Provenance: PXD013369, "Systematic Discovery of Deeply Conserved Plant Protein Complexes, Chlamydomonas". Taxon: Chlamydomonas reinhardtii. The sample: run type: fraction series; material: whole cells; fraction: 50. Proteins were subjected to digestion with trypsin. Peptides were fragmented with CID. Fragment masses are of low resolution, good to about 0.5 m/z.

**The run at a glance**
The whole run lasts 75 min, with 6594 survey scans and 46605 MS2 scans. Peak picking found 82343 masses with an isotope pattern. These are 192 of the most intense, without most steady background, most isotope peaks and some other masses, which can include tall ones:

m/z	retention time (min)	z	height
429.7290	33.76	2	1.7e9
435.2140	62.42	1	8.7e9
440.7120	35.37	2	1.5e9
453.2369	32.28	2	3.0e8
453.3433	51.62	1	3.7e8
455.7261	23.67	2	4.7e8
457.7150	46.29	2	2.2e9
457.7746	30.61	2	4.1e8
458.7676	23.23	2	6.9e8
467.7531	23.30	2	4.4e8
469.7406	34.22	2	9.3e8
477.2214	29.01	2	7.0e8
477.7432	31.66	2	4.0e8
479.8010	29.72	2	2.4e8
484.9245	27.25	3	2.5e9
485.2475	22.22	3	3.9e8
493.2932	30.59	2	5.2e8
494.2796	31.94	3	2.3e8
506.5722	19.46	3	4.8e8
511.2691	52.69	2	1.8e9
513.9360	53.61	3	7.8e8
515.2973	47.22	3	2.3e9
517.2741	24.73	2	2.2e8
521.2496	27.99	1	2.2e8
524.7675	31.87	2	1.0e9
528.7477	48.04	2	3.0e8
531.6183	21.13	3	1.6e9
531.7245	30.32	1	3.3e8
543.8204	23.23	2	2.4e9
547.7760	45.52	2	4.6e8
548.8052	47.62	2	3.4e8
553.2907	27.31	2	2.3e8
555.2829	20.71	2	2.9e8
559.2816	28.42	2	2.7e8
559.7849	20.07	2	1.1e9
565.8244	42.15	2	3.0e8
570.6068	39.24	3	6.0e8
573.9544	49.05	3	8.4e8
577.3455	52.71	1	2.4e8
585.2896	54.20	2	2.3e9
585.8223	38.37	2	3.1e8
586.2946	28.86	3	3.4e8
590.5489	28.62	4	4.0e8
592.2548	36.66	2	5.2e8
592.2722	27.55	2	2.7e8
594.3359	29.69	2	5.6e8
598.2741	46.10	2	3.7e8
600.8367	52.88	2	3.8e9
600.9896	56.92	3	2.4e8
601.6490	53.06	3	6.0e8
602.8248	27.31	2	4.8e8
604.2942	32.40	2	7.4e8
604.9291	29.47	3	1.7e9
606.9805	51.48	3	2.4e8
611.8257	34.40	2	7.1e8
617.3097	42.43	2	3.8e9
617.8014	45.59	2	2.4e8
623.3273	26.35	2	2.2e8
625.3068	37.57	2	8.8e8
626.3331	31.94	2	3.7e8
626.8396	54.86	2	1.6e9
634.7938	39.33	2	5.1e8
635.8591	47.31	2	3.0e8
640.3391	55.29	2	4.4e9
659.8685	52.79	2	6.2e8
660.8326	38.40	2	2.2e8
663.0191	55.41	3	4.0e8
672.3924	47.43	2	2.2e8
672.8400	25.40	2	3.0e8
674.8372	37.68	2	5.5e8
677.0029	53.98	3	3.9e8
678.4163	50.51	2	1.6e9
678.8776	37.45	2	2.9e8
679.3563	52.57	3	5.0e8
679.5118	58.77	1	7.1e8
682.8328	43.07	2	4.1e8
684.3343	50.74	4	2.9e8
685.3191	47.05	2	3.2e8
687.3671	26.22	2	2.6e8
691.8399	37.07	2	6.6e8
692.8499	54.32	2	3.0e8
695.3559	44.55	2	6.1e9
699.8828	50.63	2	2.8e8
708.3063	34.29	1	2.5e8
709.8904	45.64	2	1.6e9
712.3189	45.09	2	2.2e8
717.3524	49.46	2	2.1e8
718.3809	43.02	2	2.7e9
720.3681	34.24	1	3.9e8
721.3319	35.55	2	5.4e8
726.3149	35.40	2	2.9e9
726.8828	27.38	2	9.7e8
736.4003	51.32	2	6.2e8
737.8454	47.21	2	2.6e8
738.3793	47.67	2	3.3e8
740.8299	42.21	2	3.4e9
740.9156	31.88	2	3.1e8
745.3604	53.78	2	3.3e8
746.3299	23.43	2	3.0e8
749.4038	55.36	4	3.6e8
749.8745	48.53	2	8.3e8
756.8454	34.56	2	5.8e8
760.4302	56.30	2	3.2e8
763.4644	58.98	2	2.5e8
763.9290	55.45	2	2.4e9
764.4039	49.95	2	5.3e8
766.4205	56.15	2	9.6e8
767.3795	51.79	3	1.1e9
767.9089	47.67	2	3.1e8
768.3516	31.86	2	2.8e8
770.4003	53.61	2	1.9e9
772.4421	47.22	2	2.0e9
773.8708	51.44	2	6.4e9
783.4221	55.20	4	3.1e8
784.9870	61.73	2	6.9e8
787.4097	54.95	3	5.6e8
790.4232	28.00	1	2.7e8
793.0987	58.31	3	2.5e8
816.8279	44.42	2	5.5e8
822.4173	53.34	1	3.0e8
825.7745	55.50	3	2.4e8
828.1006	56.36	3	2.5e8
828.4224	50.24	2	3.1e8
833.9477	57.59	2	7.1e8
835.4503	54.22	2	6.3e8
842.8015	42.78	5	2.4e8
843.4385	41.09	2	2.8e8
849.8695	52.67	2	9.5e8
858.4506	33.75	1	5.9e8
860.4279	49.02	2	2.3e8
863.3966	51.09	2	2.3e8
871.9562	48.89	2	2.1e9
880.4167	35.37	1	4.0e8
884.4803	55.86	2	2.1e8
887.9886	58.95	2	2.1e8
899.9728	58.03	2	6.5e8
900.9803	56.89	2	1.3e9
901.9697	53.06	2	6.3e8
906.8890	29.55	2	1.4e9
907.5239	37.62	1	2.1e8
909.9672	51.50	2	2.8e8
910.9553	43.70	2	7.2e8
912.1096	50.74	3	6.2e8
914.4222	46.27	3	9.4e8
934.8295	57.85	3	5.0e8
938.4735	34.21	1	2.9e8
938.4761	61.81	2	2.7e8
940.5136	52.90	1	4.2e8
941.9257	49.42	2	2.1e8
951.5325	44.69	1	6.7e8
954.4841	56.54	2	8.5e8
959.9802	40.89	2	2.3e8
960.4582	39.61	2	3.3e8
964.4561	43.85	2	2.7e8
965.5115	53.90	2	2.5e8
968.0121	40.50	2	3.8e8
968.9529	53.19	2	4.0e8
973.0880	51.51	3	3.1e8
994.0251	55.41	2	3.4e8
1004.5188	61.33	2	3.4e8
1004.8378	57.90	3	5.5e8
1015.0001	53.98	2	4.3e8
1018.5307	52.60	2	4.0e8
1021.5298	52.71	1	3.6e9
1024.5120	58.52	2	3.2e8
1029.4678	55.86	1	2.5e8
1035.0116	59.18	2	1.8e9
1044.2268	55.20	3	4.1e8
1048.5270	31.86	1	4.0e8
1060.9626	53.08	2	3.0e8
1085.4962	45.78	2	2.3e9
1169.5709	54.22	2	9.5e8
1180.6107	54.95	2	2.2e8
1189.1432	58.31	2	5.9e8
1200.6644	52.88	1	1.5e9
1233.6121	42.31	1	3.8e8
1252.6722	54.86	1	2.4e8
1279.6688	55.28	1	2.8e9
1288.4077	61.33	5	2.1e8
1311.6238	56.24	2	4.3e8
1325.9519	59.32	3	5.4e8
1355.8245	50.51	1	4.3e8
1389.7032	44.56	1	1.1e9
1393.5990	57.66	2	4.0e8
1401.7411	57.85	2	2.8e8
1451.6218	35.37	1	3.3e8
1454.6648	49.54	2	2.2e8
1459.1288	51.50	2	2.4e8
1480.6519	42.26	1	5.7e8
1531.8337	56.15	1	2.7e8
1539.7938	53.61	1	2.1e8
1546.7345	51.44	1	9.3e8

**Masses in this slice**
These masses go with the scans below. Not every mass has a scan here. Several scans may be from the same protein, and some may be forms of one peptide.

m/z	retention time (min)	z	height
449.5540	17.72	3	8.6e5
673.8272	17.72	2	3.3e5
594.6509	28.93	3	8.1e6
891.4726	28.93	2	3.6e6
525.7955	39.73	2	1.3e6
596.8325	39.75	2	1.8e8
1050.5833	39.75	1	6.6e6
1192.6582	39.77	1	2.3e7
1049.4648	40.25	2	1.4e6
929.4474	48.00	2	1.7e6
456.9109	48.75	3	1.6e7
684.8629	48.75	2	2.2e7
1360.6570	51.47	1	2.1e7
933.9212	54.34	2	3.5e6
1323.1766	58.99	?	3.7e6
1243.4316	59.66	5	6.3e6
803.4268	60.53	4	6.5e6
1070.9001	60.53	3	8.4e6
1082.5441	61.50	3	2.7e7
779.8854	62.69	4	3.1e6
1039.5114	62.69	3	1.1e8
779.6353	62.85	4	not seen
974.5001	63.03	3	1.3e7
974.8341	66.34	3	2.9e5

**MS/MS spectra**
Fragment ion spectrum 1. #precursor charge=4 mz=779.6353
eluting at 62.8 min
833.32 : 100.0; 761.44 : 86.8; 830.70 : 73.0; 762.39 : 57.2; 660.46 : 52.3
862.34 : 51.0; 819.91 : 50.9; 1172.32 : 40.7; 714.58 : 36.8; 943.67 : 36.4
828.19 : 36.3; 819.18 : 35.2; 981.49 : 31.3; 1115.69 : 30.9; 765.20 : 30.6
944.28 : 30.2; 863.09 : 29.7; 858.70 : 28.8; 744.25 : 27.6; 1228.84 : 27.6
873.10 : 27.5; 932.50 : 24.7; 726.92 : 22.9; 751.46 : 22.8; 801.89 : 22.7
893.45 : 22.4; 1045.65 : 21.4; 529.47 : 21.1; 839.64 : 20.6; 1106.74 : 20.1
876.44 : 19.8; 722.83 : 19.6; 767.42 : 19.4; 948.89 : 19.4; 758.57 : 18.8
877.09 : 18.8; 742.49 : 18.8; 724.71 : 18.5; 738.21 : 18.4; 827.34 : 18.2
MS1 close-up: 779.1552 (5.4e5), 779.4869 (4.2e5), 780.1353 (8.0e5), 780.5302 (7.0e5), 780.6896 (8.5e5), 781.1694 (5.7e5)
Possible peptides: {"AFDEAISDLDSLGEDSYKDSALIMQLLR": 0.60}
Protein: 14-3-3-like protein (erb14, Q7X7A7), if the peptide is right
Fragment ions: 529.47 y4, 660.46 y5, 827.34 y14^2, 833.32 b16^2, 1115.69 b21^2, 1172.32 b22^2, 1228.84 b23^2, 1106.74 b21-H2O^2

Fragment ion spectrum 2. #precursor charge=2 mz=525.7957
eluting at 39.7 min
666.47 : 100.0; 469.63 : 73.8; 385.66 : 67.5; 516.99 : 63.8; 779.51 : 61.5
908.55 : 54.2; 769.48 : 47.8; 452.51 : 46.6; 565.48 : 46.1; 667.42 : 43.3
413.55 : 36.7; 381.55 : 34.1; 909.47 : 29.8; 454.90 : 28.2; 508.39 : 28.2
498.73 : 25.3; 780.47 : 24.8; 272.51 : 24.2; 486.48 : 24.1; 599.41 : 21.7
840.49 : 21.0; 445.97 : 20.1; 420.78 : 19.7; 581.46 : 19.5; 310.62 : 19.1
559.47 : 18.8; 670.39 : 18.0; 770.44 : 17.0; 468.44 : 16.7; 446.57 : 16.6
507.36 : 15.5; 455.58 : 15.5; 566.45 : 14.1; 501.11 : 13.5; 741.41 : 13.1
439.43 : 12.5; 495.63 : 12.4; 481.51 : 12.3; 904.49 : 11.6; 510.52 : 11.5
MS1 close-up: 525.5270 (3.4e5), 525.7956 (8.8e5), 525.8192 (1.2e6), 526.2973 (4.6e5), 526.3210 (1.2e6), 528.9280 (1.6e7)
Possible peptides: {"AAELTLAAYK": 0.99}
Protein: 14-3-3-like protein (erb14, Q7X7A7)
Fragment ions: 310.62 y2, 381.55 y3, 452.51 y4, 565.48 y5, 666.47 y6, 779.51 y7, 908.55 y8, 454.90 y8^2, 272.51 b3, 486.48 b5, 599.41 b6, 670.39 b7, 904.49 b9, 468.44 b5-H2O, 581.46 b6-H2O, 516.99 parent-H2O^2, 566.45 y5 isotope, 667.42 y6 isotope, 780.47 y7 isotope, 909.47 y8 isotope

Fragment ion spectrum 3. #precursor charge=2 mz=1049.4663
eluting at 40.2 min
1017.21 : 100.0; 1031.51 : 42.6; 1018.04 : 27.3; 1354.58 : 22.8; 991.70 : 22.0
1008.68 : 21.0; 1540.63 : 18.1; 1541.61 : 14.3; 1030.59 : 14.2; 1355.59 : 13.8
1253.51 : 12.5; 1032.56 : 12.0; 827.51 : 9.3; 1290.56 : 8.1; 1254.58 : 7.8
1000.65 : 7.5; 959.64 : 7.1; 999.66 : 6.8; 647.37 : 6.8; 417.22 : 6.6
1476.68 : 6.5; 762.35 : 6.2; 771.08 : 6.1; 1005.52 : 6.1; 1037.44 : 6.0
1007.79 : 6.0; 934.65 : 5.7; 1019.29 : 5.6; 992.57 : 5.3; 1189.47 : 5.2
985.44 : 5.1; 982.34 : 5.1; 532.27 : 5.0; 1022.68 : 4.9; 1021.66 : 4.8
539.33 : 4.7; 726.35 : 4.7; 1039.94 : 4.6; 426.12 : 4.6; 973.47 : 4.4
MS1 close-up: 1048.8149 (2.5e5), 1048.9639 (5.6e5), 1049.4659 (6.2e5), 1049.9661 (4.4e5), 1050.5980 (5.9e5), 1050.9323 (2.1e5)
Possible peptides: {"DNLTLWTSEM(+15.99)QDDDKNR isolated at M+1": 0.99}
Protein: 14-3-3-like protein (erb14, Q7X7A7)
Fragment ions: 417.22 y3, 532.27 y4, 647.37 y5, 762.35 y6, 1037.44 y8, 1253.51 y10, 1354.58 y11, 1540.63 y12, 771.08 y12^2, 934.65 y15^2, 991.70 y16^2, 426.12 b4-H2O, 539.33 b5-H2O, 726.35 b6-NH3, 1189.47 b10-H2O, 827.51 y13^2 or b7-NH3, 1039.94 parent-H2O^2, 1254.58 y10 isotope, 1355.59 y11 isotope, 1541.61 y12 isotope

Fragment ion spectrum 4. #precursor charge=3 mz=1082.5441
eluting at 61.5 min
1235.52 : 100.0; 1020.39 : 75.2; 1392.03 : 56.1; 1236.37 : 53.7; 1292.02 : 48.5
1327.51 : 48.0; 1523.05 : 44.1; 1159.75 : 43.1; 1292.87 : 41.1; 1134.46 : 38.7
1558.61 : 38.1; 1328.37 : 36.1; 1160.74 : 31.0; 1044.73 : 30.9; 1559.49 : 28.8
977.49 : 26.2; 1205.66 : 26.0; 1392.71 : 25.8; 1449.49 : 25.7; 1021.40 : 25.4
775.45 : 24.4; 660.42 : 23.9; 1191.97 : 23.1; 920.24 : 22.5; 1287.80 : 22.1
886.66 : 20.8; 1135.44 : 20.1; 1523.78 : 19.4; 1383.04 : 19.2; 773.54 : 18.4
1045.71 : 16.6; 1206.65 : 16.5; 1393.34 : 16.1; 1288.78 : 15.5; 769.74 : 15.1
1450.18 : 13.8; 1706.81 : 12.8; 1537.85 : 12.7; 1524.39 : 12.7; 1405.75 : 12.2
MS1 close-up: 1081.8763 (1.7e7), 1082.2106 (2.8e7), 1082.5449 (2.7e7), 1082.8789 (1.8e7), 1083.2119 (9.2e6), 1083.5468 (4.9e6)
Possible peptides: {"KAFDEAISDLDSLGEDSYKDSALIMQLLR isolated at M+2": 0.99}
Protein: 14-3-3-like protein (erb14, Q7X7A7)
Fragment ions: 660.42 y5, 773.54 y6, 886.66 y7, 1044.73 y9, 1159.75 y10, 1287.80 y11, 1537.85 y13, 769.74 y13^2, 920.24 y16^2, 1020.39 y18^2, 1134.46 y20^2, 1191.97 y21^2, 1235.52 y22^2, 1292.02 y23^2, 1327.51 y24^2, 1392.03 y25^2, 1449.49 y26^2, 1523.05 y27^2, 1558.61 y28^2, 775.45 b7, 977.49 b9, 1205.66 b11, 1405.75 b13, 1706.81 b16, 1045.71 y9 isotope, 1160.74 y10 isotope, 1206.65 b11 isotope, 1288.78 y11 isotope

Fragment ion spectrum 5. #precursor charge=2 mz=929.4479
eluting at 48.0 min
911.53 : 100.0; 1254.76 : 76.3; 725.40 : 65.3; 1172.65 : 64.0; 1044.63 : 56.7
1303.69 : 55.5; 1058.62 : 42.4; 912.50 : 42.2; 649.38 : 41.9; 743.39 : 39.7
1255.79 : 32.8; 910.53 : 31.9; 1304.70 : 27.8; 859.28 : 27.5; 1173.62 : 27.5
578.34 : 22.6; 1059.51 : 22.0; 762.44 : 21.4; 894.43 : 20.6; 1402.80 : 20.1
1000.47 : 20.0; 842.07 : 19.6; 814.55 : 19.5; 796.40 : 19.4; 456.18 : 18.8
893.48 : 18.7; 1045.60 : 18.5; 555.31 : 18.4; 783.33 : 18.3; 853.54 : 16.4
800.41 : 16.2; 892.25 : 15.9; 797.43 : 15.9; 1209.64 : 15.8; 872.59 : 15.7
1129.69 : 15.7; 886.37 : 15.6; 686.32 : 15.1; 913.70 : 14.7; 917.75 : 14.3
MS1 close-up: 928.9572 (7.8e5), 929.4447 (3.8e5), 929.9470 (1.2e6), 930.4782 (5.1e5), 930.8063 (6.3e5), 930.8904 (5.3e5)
Possible peptides: {"YYEVMNQPALAC(+57.02)SLAK": 0.90}
Protein: 14-3-3-like protein (erb14, Q7X7A7)
Fragment ions: 578.34 y5, 649.38 y6, 762.44 y7, 1058.62 y10, 1172.65 y11, 1303.69 y12, 1402.80 y13, 456.18 b3, 555.31 b4, 686.32 b5, 800.41 b6, 1209.64 b10, 783.33 b6-NH3, 1059.51 y10 isotope, 1173.62 y11 isotope, 1304.70 y12 isotope

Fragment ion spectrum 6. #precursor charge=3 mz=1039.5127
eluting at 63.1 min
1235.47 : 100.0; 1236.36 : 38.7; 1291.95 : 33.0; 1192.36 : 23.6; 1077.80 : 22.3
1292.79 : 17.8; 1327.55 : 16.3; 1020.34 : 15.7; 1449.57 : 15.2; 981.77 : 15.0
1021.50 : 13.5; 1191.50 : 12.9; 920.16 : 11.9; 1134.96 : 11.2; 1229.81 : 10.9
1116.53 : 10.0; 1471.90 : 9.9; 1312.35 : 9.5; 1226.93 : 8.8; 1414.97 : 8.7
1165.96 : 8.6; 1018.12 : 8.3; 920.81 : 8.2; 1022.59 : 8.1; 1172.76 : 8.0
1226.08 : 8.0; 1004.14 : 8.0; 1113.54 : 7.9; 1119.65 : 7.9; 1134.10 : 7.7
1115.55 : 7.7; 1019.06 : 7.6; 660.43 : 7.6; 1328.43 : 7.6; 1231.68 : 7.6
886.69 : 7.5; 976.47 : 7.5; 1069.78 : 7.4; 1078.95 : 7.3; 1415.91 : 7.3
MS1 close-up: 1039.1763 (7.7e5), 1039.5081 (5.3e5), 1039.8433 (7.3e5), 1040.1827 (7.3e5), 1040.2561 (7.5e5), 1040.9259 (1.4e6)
Possible peptides: {"AFDEAISDLDSLGEDSYKDSALIMQLLR isolated at M+1": 0.90}
Protein: 14-3-3-like protein (erb14, Q7X7A7)
Fragment ions: 660.43 y5, 886.69 y7, 920.16 y16^2, 976.47 y17^2, 1020.34 y18^2, 1077.80 y19^2, 1134.10 y20^2, 1191.50 y21^2, 1235.47 y22^2, 1291.95 y23^2, 1327.55 y24^2, 1449.57 y26^2, 1115.55 b21^2, 1414.97 b26^2, 1226.08 y22-H2O^2

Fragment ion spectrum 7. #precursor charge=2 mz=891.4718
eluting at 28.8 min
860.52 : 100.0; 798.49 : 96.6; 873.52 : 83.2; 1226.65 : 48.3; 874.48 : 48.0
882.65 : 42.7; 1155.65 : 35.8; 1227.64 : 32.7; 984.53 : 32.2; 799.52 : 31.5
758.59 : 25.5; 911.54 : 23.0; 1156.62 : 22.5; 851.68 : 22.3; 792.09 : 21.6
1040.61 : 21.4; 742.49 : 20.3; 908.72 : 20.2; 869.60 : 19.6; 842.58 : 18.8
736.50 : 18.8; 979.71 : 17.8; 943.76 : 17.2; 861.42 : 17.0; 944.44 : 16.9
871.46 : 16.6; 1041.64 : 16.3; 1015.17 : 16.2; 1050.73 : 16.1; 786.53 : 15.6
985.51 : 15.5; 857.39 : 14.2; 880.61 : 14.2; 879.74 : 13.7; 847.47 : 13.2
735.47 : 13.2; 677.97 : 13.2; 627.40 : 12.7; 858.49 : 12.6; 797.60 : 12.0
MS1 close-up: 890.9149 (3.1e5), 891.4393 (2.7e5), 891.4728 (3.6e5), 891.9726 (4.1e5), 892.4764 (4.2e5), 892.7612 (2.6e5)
Possible peptides: {"VAQEKADELPTTNPIR": 0.90}
Protein: 14-3-3-like protein (erb14, Q7X7A7)
Fragment ions: 798.49 y7, 911.54 y8, 1040.61 y9, 1155.65 y10, 1226.65 y11, 677.97 y12^2, 627.40 b6, 871.46 b8, 984.53 b9, 742.49 b7 or y13^2, 882.65 parent-H2O^2, 799.52 y7 isotope, 985.51 b9 isotope, 1041.64 y9 isotope, 1156.62 y10 isotope, 1227.64 y11 isotope

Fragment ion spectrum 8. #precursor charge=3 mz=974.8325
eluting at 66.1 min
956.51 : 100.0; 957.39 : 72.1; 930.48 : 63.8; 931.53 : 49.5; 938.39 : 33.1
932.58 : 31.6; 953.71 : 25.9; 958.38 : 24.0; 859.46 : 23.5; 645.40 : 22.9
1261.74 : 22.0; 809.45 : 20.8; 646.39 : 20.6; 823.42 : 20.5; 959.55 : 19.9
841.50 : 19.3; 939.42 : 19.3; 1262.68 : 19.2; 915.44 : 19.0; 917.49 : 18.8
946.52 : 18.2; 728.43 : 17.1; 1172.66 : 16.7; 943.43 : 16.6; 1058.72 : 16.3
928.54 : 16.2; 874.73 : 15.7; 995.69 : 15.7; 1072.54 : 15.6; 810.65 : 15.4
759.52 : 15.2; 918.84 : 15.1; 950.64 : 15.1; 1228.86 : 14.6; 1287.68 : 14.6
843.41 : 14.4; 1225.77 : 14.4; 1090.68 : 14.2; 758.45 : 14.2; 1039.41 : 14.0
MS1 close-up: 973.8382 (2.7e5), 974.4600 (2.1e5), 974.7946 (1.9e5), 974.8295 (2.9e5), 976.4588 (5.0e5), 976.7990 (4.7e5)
Possible peptides: {"LGLALNFSVFYYEVMNQPALAC(+57.02)SLAK isolated at M+3": 0.60}
Protein: 14-3-3-like protein (erb14, Q7X7A7), if the peptide is right
Fragment ions: 930.48 y9, 1058.72 y10, 1172.66 y11, 915.44 b9, 1225.77 b11, 759.52 b13^2, 874.73 b15^2, 995.69 b17^2

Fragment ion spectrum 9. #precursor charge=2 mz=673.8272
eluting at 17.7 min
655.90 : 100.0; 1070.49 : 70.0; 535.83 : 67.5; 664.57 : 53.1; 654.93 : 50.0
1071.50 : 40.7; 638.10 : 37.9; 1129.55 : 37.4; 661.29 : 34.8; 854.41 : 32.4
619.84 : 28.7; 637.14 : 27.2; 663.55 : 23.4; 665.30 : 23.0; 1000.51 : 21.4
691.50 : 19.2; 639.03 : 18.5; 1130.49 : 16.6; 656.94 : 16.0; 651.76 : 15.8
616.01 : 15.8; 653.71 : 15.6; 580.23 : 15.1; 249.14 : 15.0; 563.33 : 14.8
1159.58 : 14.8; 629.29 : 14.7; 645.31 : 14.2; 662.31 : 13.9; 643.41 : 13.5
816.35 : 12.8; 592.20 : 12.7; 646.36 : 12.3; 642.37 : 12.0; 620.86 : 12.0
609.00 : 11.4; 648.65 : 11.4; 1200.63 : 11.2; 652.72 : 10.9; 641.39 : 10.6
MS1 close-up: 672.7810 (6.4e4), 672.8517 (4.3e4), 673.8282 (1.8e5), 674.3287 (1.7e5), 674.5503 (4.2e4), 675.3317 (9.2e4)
Possible peptides: {"YLSEYKTDEAK": 0.99}
Protein: 14-3-3-like protein (erb14, Q7X7A7)
Fragment ions: 563.33 y5, 691.50 y6, 854.41 y7, 1070.49 y9, 535.83 y9^2, 1000.51 b8, 1129.55 b9, 1200.63 b10, 249.14 a2, 664.57 parent-H2O^2, 1071.50 y9 isotope, 1130.49 b9 isotope

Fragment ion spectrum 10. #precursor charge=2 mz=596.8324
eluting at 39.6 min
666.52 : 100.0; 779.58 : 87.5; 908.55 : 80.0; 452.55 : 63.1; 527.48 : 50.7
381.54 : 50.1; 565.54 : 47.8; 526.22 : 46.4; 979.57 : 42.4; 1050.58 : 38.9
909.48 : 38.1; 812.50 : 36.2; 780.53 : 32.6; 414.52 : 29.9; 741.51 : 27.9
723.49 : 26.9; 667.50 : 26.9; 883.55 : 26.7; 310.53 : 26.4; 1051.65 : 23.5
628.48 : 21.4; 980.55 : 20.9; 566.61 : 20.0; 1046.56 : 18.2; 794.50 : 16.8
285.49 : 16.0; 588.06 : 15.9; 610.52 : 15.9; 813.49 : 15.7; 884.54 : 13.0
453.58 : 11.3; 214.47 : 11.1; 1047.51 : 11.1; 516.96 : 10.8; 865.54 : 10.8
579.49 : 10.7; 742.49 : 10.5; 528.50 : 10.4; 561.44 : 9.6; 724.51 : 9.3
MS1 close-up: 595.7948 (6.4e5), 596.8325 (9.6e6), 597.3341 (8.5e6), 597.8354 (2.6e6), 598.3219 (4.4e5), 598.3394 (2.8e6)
Compared with scan 2, the neutral mass is about 142.07 Da heavier. The two peak together, so the shorter may have broken off the longer in the ion source. Recurring here: scan 2's y2, y4, y5, y6, y7 and y8. Moved by the same mass: that scan's b3 to 414.52 (b5 here), b5 to 628.48 (b7 here), b6 to 741.51 (b8 here), b7 to 812.50 (b9 here), b9 to 1046.56 (b11 here).
Possible peptides: {"AAAAELTLAAYK": 0.99}
Protein: 14-3-3-like protein (erb14, Q7X7A7)
Fragment ions: 310.53 y2, 452.55 y4, 565.54 y5, 666.52 y6, 779.58 y7, 908.55 y8, 979.57 y9, 1050.58 y10, 526.22 y10^2, 561.44 y11^2, 214.47 b3, 285.49 b4, 414.52 b5, 527.48 b6, 628.48 b7, 741.51 b8, 812.50 b9, 883.55 b10, 1046.56 b11, 610.52 b7-H2O, 723.49 b8-H2O, 794.50 b9-H2O, 865.54 b10-H2O, 381.54 y3 or y7-H2O^2, 588.06 parent-H2O^2, 453.58 y4 isotope, 528.50 b6 isotope, 566.61 y5 isotope, 667.50 y6 isotope, 724.51 b8-H2O isotope, 742.49 b8 isotope, 780.53 y7 isotope, 813.49 b9 isotope, 884.54 b10 isotope, 909.48 y8 isotope, 980.55 y9 isotope, 1047.51 b11 isotope, 1051.65 y10 isotope

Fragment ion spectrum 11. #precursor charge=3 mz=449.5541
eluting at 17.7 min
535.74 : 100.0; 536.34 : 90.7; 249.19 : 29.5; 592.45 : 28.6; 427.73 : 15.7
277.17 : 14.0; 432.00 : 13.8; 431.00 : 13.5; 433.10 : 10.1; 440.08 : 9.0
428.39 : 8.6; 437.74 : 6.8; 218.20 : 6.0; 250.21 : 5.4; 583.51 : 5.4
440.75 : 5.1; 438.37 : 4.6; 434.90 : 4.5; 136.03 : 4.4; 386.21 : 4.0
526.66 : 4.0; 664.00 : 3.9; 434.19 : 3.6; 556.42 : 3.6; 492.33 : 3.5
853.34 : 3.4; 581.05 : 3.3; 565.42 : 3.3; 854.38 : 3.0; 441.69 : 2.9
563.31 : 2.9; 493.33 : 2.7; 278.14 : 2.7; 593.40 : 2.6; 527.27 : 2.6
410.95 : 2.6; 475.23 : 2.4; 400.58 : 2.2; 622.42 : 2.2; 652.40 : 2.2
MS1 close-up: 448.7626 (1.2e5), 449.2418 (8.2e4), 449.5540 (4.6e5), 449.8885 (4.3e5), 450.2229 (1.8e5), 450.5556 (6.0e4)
Possible peptides: {"YLSEYKTDEAK": 0.99}
Protein: 14-3-3-like protein (erb14, Q7X7A7)
Fragment ions: 218.20 y2, 563.31 y5, 427.73 y7^2, 535.74 y9^2, 592.45 y10^2, 277.17 b2, 565.42 b9^2, 475.23 b4-H2O, 249.19 a2

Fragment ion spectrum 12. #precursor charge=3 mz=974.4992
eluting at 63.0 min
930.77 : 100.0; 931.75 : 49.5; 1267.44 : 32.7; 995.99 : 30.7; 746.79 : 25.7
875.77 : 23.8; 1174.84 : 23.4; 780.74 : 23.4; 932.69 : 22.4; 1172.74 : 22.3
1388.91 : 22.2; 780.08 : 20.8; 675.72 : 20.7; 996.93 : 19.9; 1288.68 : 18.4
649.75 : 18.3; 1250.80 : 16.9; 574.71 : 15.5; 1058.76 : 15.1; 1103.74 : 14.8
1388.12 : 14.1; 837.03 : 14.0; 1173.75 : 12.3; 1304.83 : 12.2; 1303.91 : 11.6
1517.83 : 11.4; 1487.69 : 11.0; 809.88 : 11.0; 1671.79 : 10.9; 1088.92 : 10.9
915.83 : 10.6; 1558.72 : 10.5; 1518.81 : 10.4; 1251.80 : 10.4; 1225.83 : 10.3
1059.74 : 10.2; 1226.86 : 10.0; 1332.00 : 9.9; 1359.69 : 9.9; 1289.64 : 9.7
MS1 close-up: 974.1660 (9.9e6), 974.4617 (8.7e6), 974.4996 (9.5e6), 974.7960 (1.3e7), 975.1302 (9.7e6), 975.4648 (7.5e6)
Possible peptides: {"LGLALNFSVFYYEVMNQPALAC(+57.02)SLAK isolated at M+2": 0.85}
Protein: 14-3-3-like protein (erb14, Q7X7A7)
Fragment ions: 649.75 y6, 930.77 y9, 1058.76 y10, 1172.74 y11, 1303.91 y12, 915.83 b9, 1225.83 b11, 1388.91 b12, 1517.83 b13, 995.99 b17^2, 1059.74 y10 isotope, 1173.75 y11 isotope, 1518.81 b13 isotope

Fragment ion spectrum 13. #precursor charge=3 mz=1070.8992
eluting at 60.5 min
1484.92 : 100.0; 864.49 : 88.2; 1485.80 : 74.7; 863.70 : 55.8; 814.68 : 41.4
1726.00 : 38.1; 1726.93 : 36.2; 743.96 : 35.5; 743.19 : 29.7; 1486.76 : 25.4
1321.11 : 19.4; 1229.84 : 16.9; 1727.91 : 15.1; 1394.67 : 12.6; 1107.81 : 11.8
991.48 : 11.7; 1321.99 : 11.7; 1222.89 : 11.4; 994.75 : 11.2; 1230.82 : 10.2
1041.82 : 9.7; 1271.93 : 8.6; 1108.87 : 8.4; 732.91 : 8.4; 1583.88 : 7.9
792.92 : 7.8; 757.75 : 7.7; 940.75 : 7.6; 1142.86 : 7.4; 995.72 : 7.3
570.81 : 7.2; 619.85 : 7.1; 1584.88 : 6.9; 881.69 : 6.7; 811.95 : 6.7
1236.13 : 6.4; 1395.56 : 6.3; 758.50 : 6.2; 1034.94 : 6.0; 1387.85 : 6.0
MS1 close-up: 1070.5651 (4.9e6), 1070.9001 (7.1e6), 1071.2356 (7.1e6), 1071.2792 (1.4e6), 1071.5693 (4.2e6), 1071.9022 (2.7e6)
Possible peptides: {"IC(+57.02)HEILDLLDKYLVPSASTTEAAVFYLK isolated at M+1": 0.99}
Protein: 14-3-3-like protein (erb14, Q7X7A7)
Fragment ions: 940.75 y8, 1041.82 y9, 1142.86 y10, 1229.84 y11, 1387.85 y13, 1484.92 y14, 743.19 y14^2, 1583.88 y15, 792.92 y15^2, 881.69 b7, 1107.81 b9, 1726.00 b14, 863.70 b14^2, 991.48 b17^2, 1034.94 b18^2, 1236.13 b22^2, 1321.11 b24^2, 1394.67 b25^2, 994.75 b8 or y18^2, 1222.89 b10 or y22^2, 1230.82 y11 isotope, 1485.80 y14 isotope, 1584.88 y15 isotope, 1726.93 b14 isotope

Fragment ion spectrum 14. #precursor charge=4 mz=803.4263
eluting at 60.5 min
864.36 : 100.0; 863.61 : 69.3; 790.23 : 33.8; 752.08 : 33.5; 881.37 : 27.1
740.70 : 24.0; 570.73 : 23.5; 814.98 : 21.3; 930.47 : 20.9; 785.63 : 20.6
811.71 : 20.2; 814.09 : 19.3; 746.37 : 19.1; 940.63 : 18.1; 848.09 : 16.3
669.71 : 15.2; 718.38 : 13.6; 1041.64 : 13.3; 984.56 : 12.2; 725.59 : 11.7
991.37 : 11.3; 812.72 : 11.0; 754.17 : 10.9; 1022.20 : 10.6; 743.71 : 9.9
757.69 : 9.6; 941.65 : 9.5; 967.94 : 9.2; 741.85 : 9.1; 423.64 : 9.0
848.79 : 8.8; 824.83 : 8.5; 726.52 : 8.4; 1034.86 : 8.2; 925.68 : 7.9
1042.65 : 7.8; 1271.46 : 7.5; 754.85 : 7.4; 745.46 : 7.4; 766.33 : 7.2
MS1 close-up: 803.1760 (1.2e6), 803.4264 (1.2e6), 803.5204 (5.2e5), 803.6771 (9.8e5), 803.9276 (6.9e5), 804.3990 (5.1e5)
Possible peptides: {"IC(+57.02)HEILDLLDKYLVPSASTTEAAVFYLK isolated at M+1": 0.99}
Protein: 14-3-3-like protein (erb14, Q7X7A7)
Fragment ions: 423.64 y3, 570.73 y4, 669.71 y5, 740.70 y6, 811.71 y7, 940.63 y8, 1041.64 y9, 814.09 b13^2, 991.37 b17^2, 1034.86 b18^2, 1271.46 b23^2, 984.56 b26^3, 1022.20 b27^3, 757.69 b12^2 or b20^3, 863.61 b14^2 or b7-H2O, 741.85 y6 isotope, 812.72 y7 isotope, 941.65 y8 isotope, 1042.65 y9 isotope

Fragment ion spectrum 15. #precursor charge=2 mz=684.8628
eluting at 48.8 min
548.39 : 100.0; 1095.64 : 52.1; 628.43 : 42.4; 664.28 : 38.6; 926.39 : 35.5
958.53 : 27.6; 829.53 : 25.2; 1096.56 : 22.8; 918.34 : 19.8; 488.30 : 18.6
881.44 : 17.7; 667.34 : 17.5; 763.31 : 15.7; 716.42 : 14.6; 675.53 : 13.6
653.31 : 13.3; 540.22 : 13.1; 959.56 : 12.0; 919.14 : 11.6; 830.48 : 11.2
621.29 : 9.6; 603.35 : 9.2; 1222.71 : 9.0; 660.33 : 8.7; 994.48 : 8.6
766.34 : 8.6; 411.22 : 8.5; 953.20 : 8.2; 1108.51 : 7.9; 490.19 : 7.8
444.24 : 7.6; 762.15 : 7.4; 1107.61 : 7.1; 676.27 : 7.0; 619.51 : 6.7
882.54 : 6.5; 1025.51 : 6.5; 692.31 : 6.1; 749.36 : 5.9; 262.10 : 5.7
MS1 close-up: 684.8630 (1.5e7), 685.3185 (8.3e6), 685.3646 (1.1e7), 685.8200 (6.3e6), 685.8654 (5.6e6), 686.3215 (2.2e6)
Possible peptides: {"IC(+57.02)HEILDLLDK": 0.99}
Protein: 14-3-3-like protein (erb14, Q7X7A7)
Fragment ions: 262.10 y2, 488.30 y4, 603.35 y5, 716.42 y6, 829.53 y7, 958.53 y8, 1095.64 y9, 548.39 y9^2, 628.43 y10^2, 411.22 b3, 540.22 b4, 653.31 b5, 766.34 b6, 881.44 b7, 994.48 b8, 1107.61 b9, 1222.71 b10, 619.51 y10-H2O^2, 749.36 b6-NH3, 830.48 y7 isotope, 882.54 b7 isotope, 959.56 y8 isotope, 1096.56 y9 isotope

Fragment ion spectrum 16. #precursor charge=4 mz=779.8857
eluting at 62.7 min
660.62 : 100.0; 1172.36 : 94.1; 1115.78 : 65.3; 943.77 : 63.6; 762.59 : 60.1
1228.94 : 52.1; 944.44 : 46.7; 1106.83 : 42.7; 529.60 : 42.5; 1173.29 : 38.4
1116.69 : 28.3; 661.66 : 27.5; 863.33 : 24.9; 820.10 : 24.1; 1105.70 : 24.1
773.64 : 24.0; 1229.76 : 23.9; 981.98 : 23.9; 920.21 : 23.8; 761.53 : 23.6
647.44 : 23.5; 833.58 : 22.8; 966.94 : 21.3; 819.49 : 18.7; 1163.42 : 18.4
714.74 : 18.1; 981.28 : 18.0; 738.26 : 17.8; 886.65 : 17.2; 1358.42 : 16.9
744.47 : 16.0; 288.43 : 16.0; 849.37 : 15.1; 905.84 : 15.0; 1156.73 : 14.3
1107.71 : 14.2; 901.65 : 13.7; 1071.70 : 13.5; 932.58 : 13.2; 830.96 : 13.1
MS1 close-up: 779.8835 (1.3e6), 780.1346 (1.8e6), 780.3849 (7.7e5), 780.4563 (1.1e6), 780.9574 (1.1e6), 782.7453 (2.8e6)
Possible peptides: {"AFDEAISDLDSLGEDSYKDSALIMQLLR isolated at M+1": 0.90}
Protein: 14-3-3-like protein (erb14, Q7X7A7)
Fragment ions: 288.43 y2, 529.60 y4, 660.62 y5, 773.64 y6, 886.65 y7, 920.21 y16^2, 966.94 y26^3, 647.44 b6, 849.37 b8, 833.58 b16^2, 1115.78 b21^2, 1172.36 b22^2, 1228.94 b23^2, 1358.42 b25^2, 1106.83 b21-H2O^2, 1163.42 b22-H2O^2, 661.66 y5 isotope

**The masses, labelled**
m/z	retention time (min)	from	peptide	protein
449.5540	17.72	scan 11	YLSEYKTDEAK	erb14
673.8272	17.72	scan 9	YLSEYKTDEAK	erb14
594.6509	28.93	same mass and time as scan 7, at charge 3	VAQEKADELPTTNPIR	erb14
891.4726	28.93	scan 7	VAQEKADELPTTNPIR	erb14
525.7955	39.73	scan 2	AAELTLAAYK	erb14
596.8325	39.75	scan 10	AAAAELTLAAYK	erb14
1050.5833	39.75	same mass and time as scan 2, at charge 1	AAELTLAAYK	erb14
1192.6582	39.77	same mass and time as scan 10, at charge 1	AAAAELTLAAYK	erb14
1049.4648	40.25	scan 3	DNLTLWTSEM(+15.99)QDDDKNR isolated at M+1	erb14
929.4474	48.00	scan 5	YYEVMNQPALAC(+57.02)SLAK	erb14
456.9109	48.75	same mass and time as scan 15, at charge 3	IC(+57.02)HEILDLLDK	erb14
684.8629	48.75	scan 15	IC(+57.02)HEILDLLDK	erb14
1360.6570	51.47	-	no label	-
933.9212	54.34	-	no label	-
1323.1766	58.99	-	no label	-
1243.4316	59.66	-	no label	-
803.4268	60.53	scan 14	IC(+57.02)HEILDLLDKYLVPSASTTEAAVFYLK isolated at M+1	erb14
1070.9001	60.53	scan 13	IC(+57.02)HEILDLLDKYLVPSASTTEAAVFYLK isolated at M+1	erb14
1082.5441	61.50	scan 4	KAFDEAISDLDSLGEDSYKDSALIMQLLR isolated at M+2	erb14
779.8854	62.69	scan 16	AFDEAISDLDSLGEDSYKDSALIMQLLR isolated at M+1	erb14
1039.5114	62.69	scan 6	AFDEAISDLDSLGEDSYKDSALIMQLLR isolated at M+1	erb14
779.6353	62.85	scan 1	AFDEAISDLDSLGEDSYKDSALIMQLLR (uncertain)	erb14, if the peptide is right
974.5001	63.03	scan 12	LGLALNFSVFYYEVMNQPALAC(+57.02)SLAK isolated at M+2	erb14
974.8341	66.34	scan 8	LGLALNFSVFYYEVMNQPALAC(+57.02)SLAK isolated at M+3 (uncertain)	erb14, if the peptide is right

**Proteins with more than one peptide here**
- Scans 2, 3, 4, 5, 6, 7, 9, 10, 11, 12, 13, 14, 15 and 16: 11 peptides of 14-3-3-like protein (erb14, Q7X7A7). These scans cover residues 101-128 and 136-246 of its 247 residues. Scans 1 and 8 may belong here too.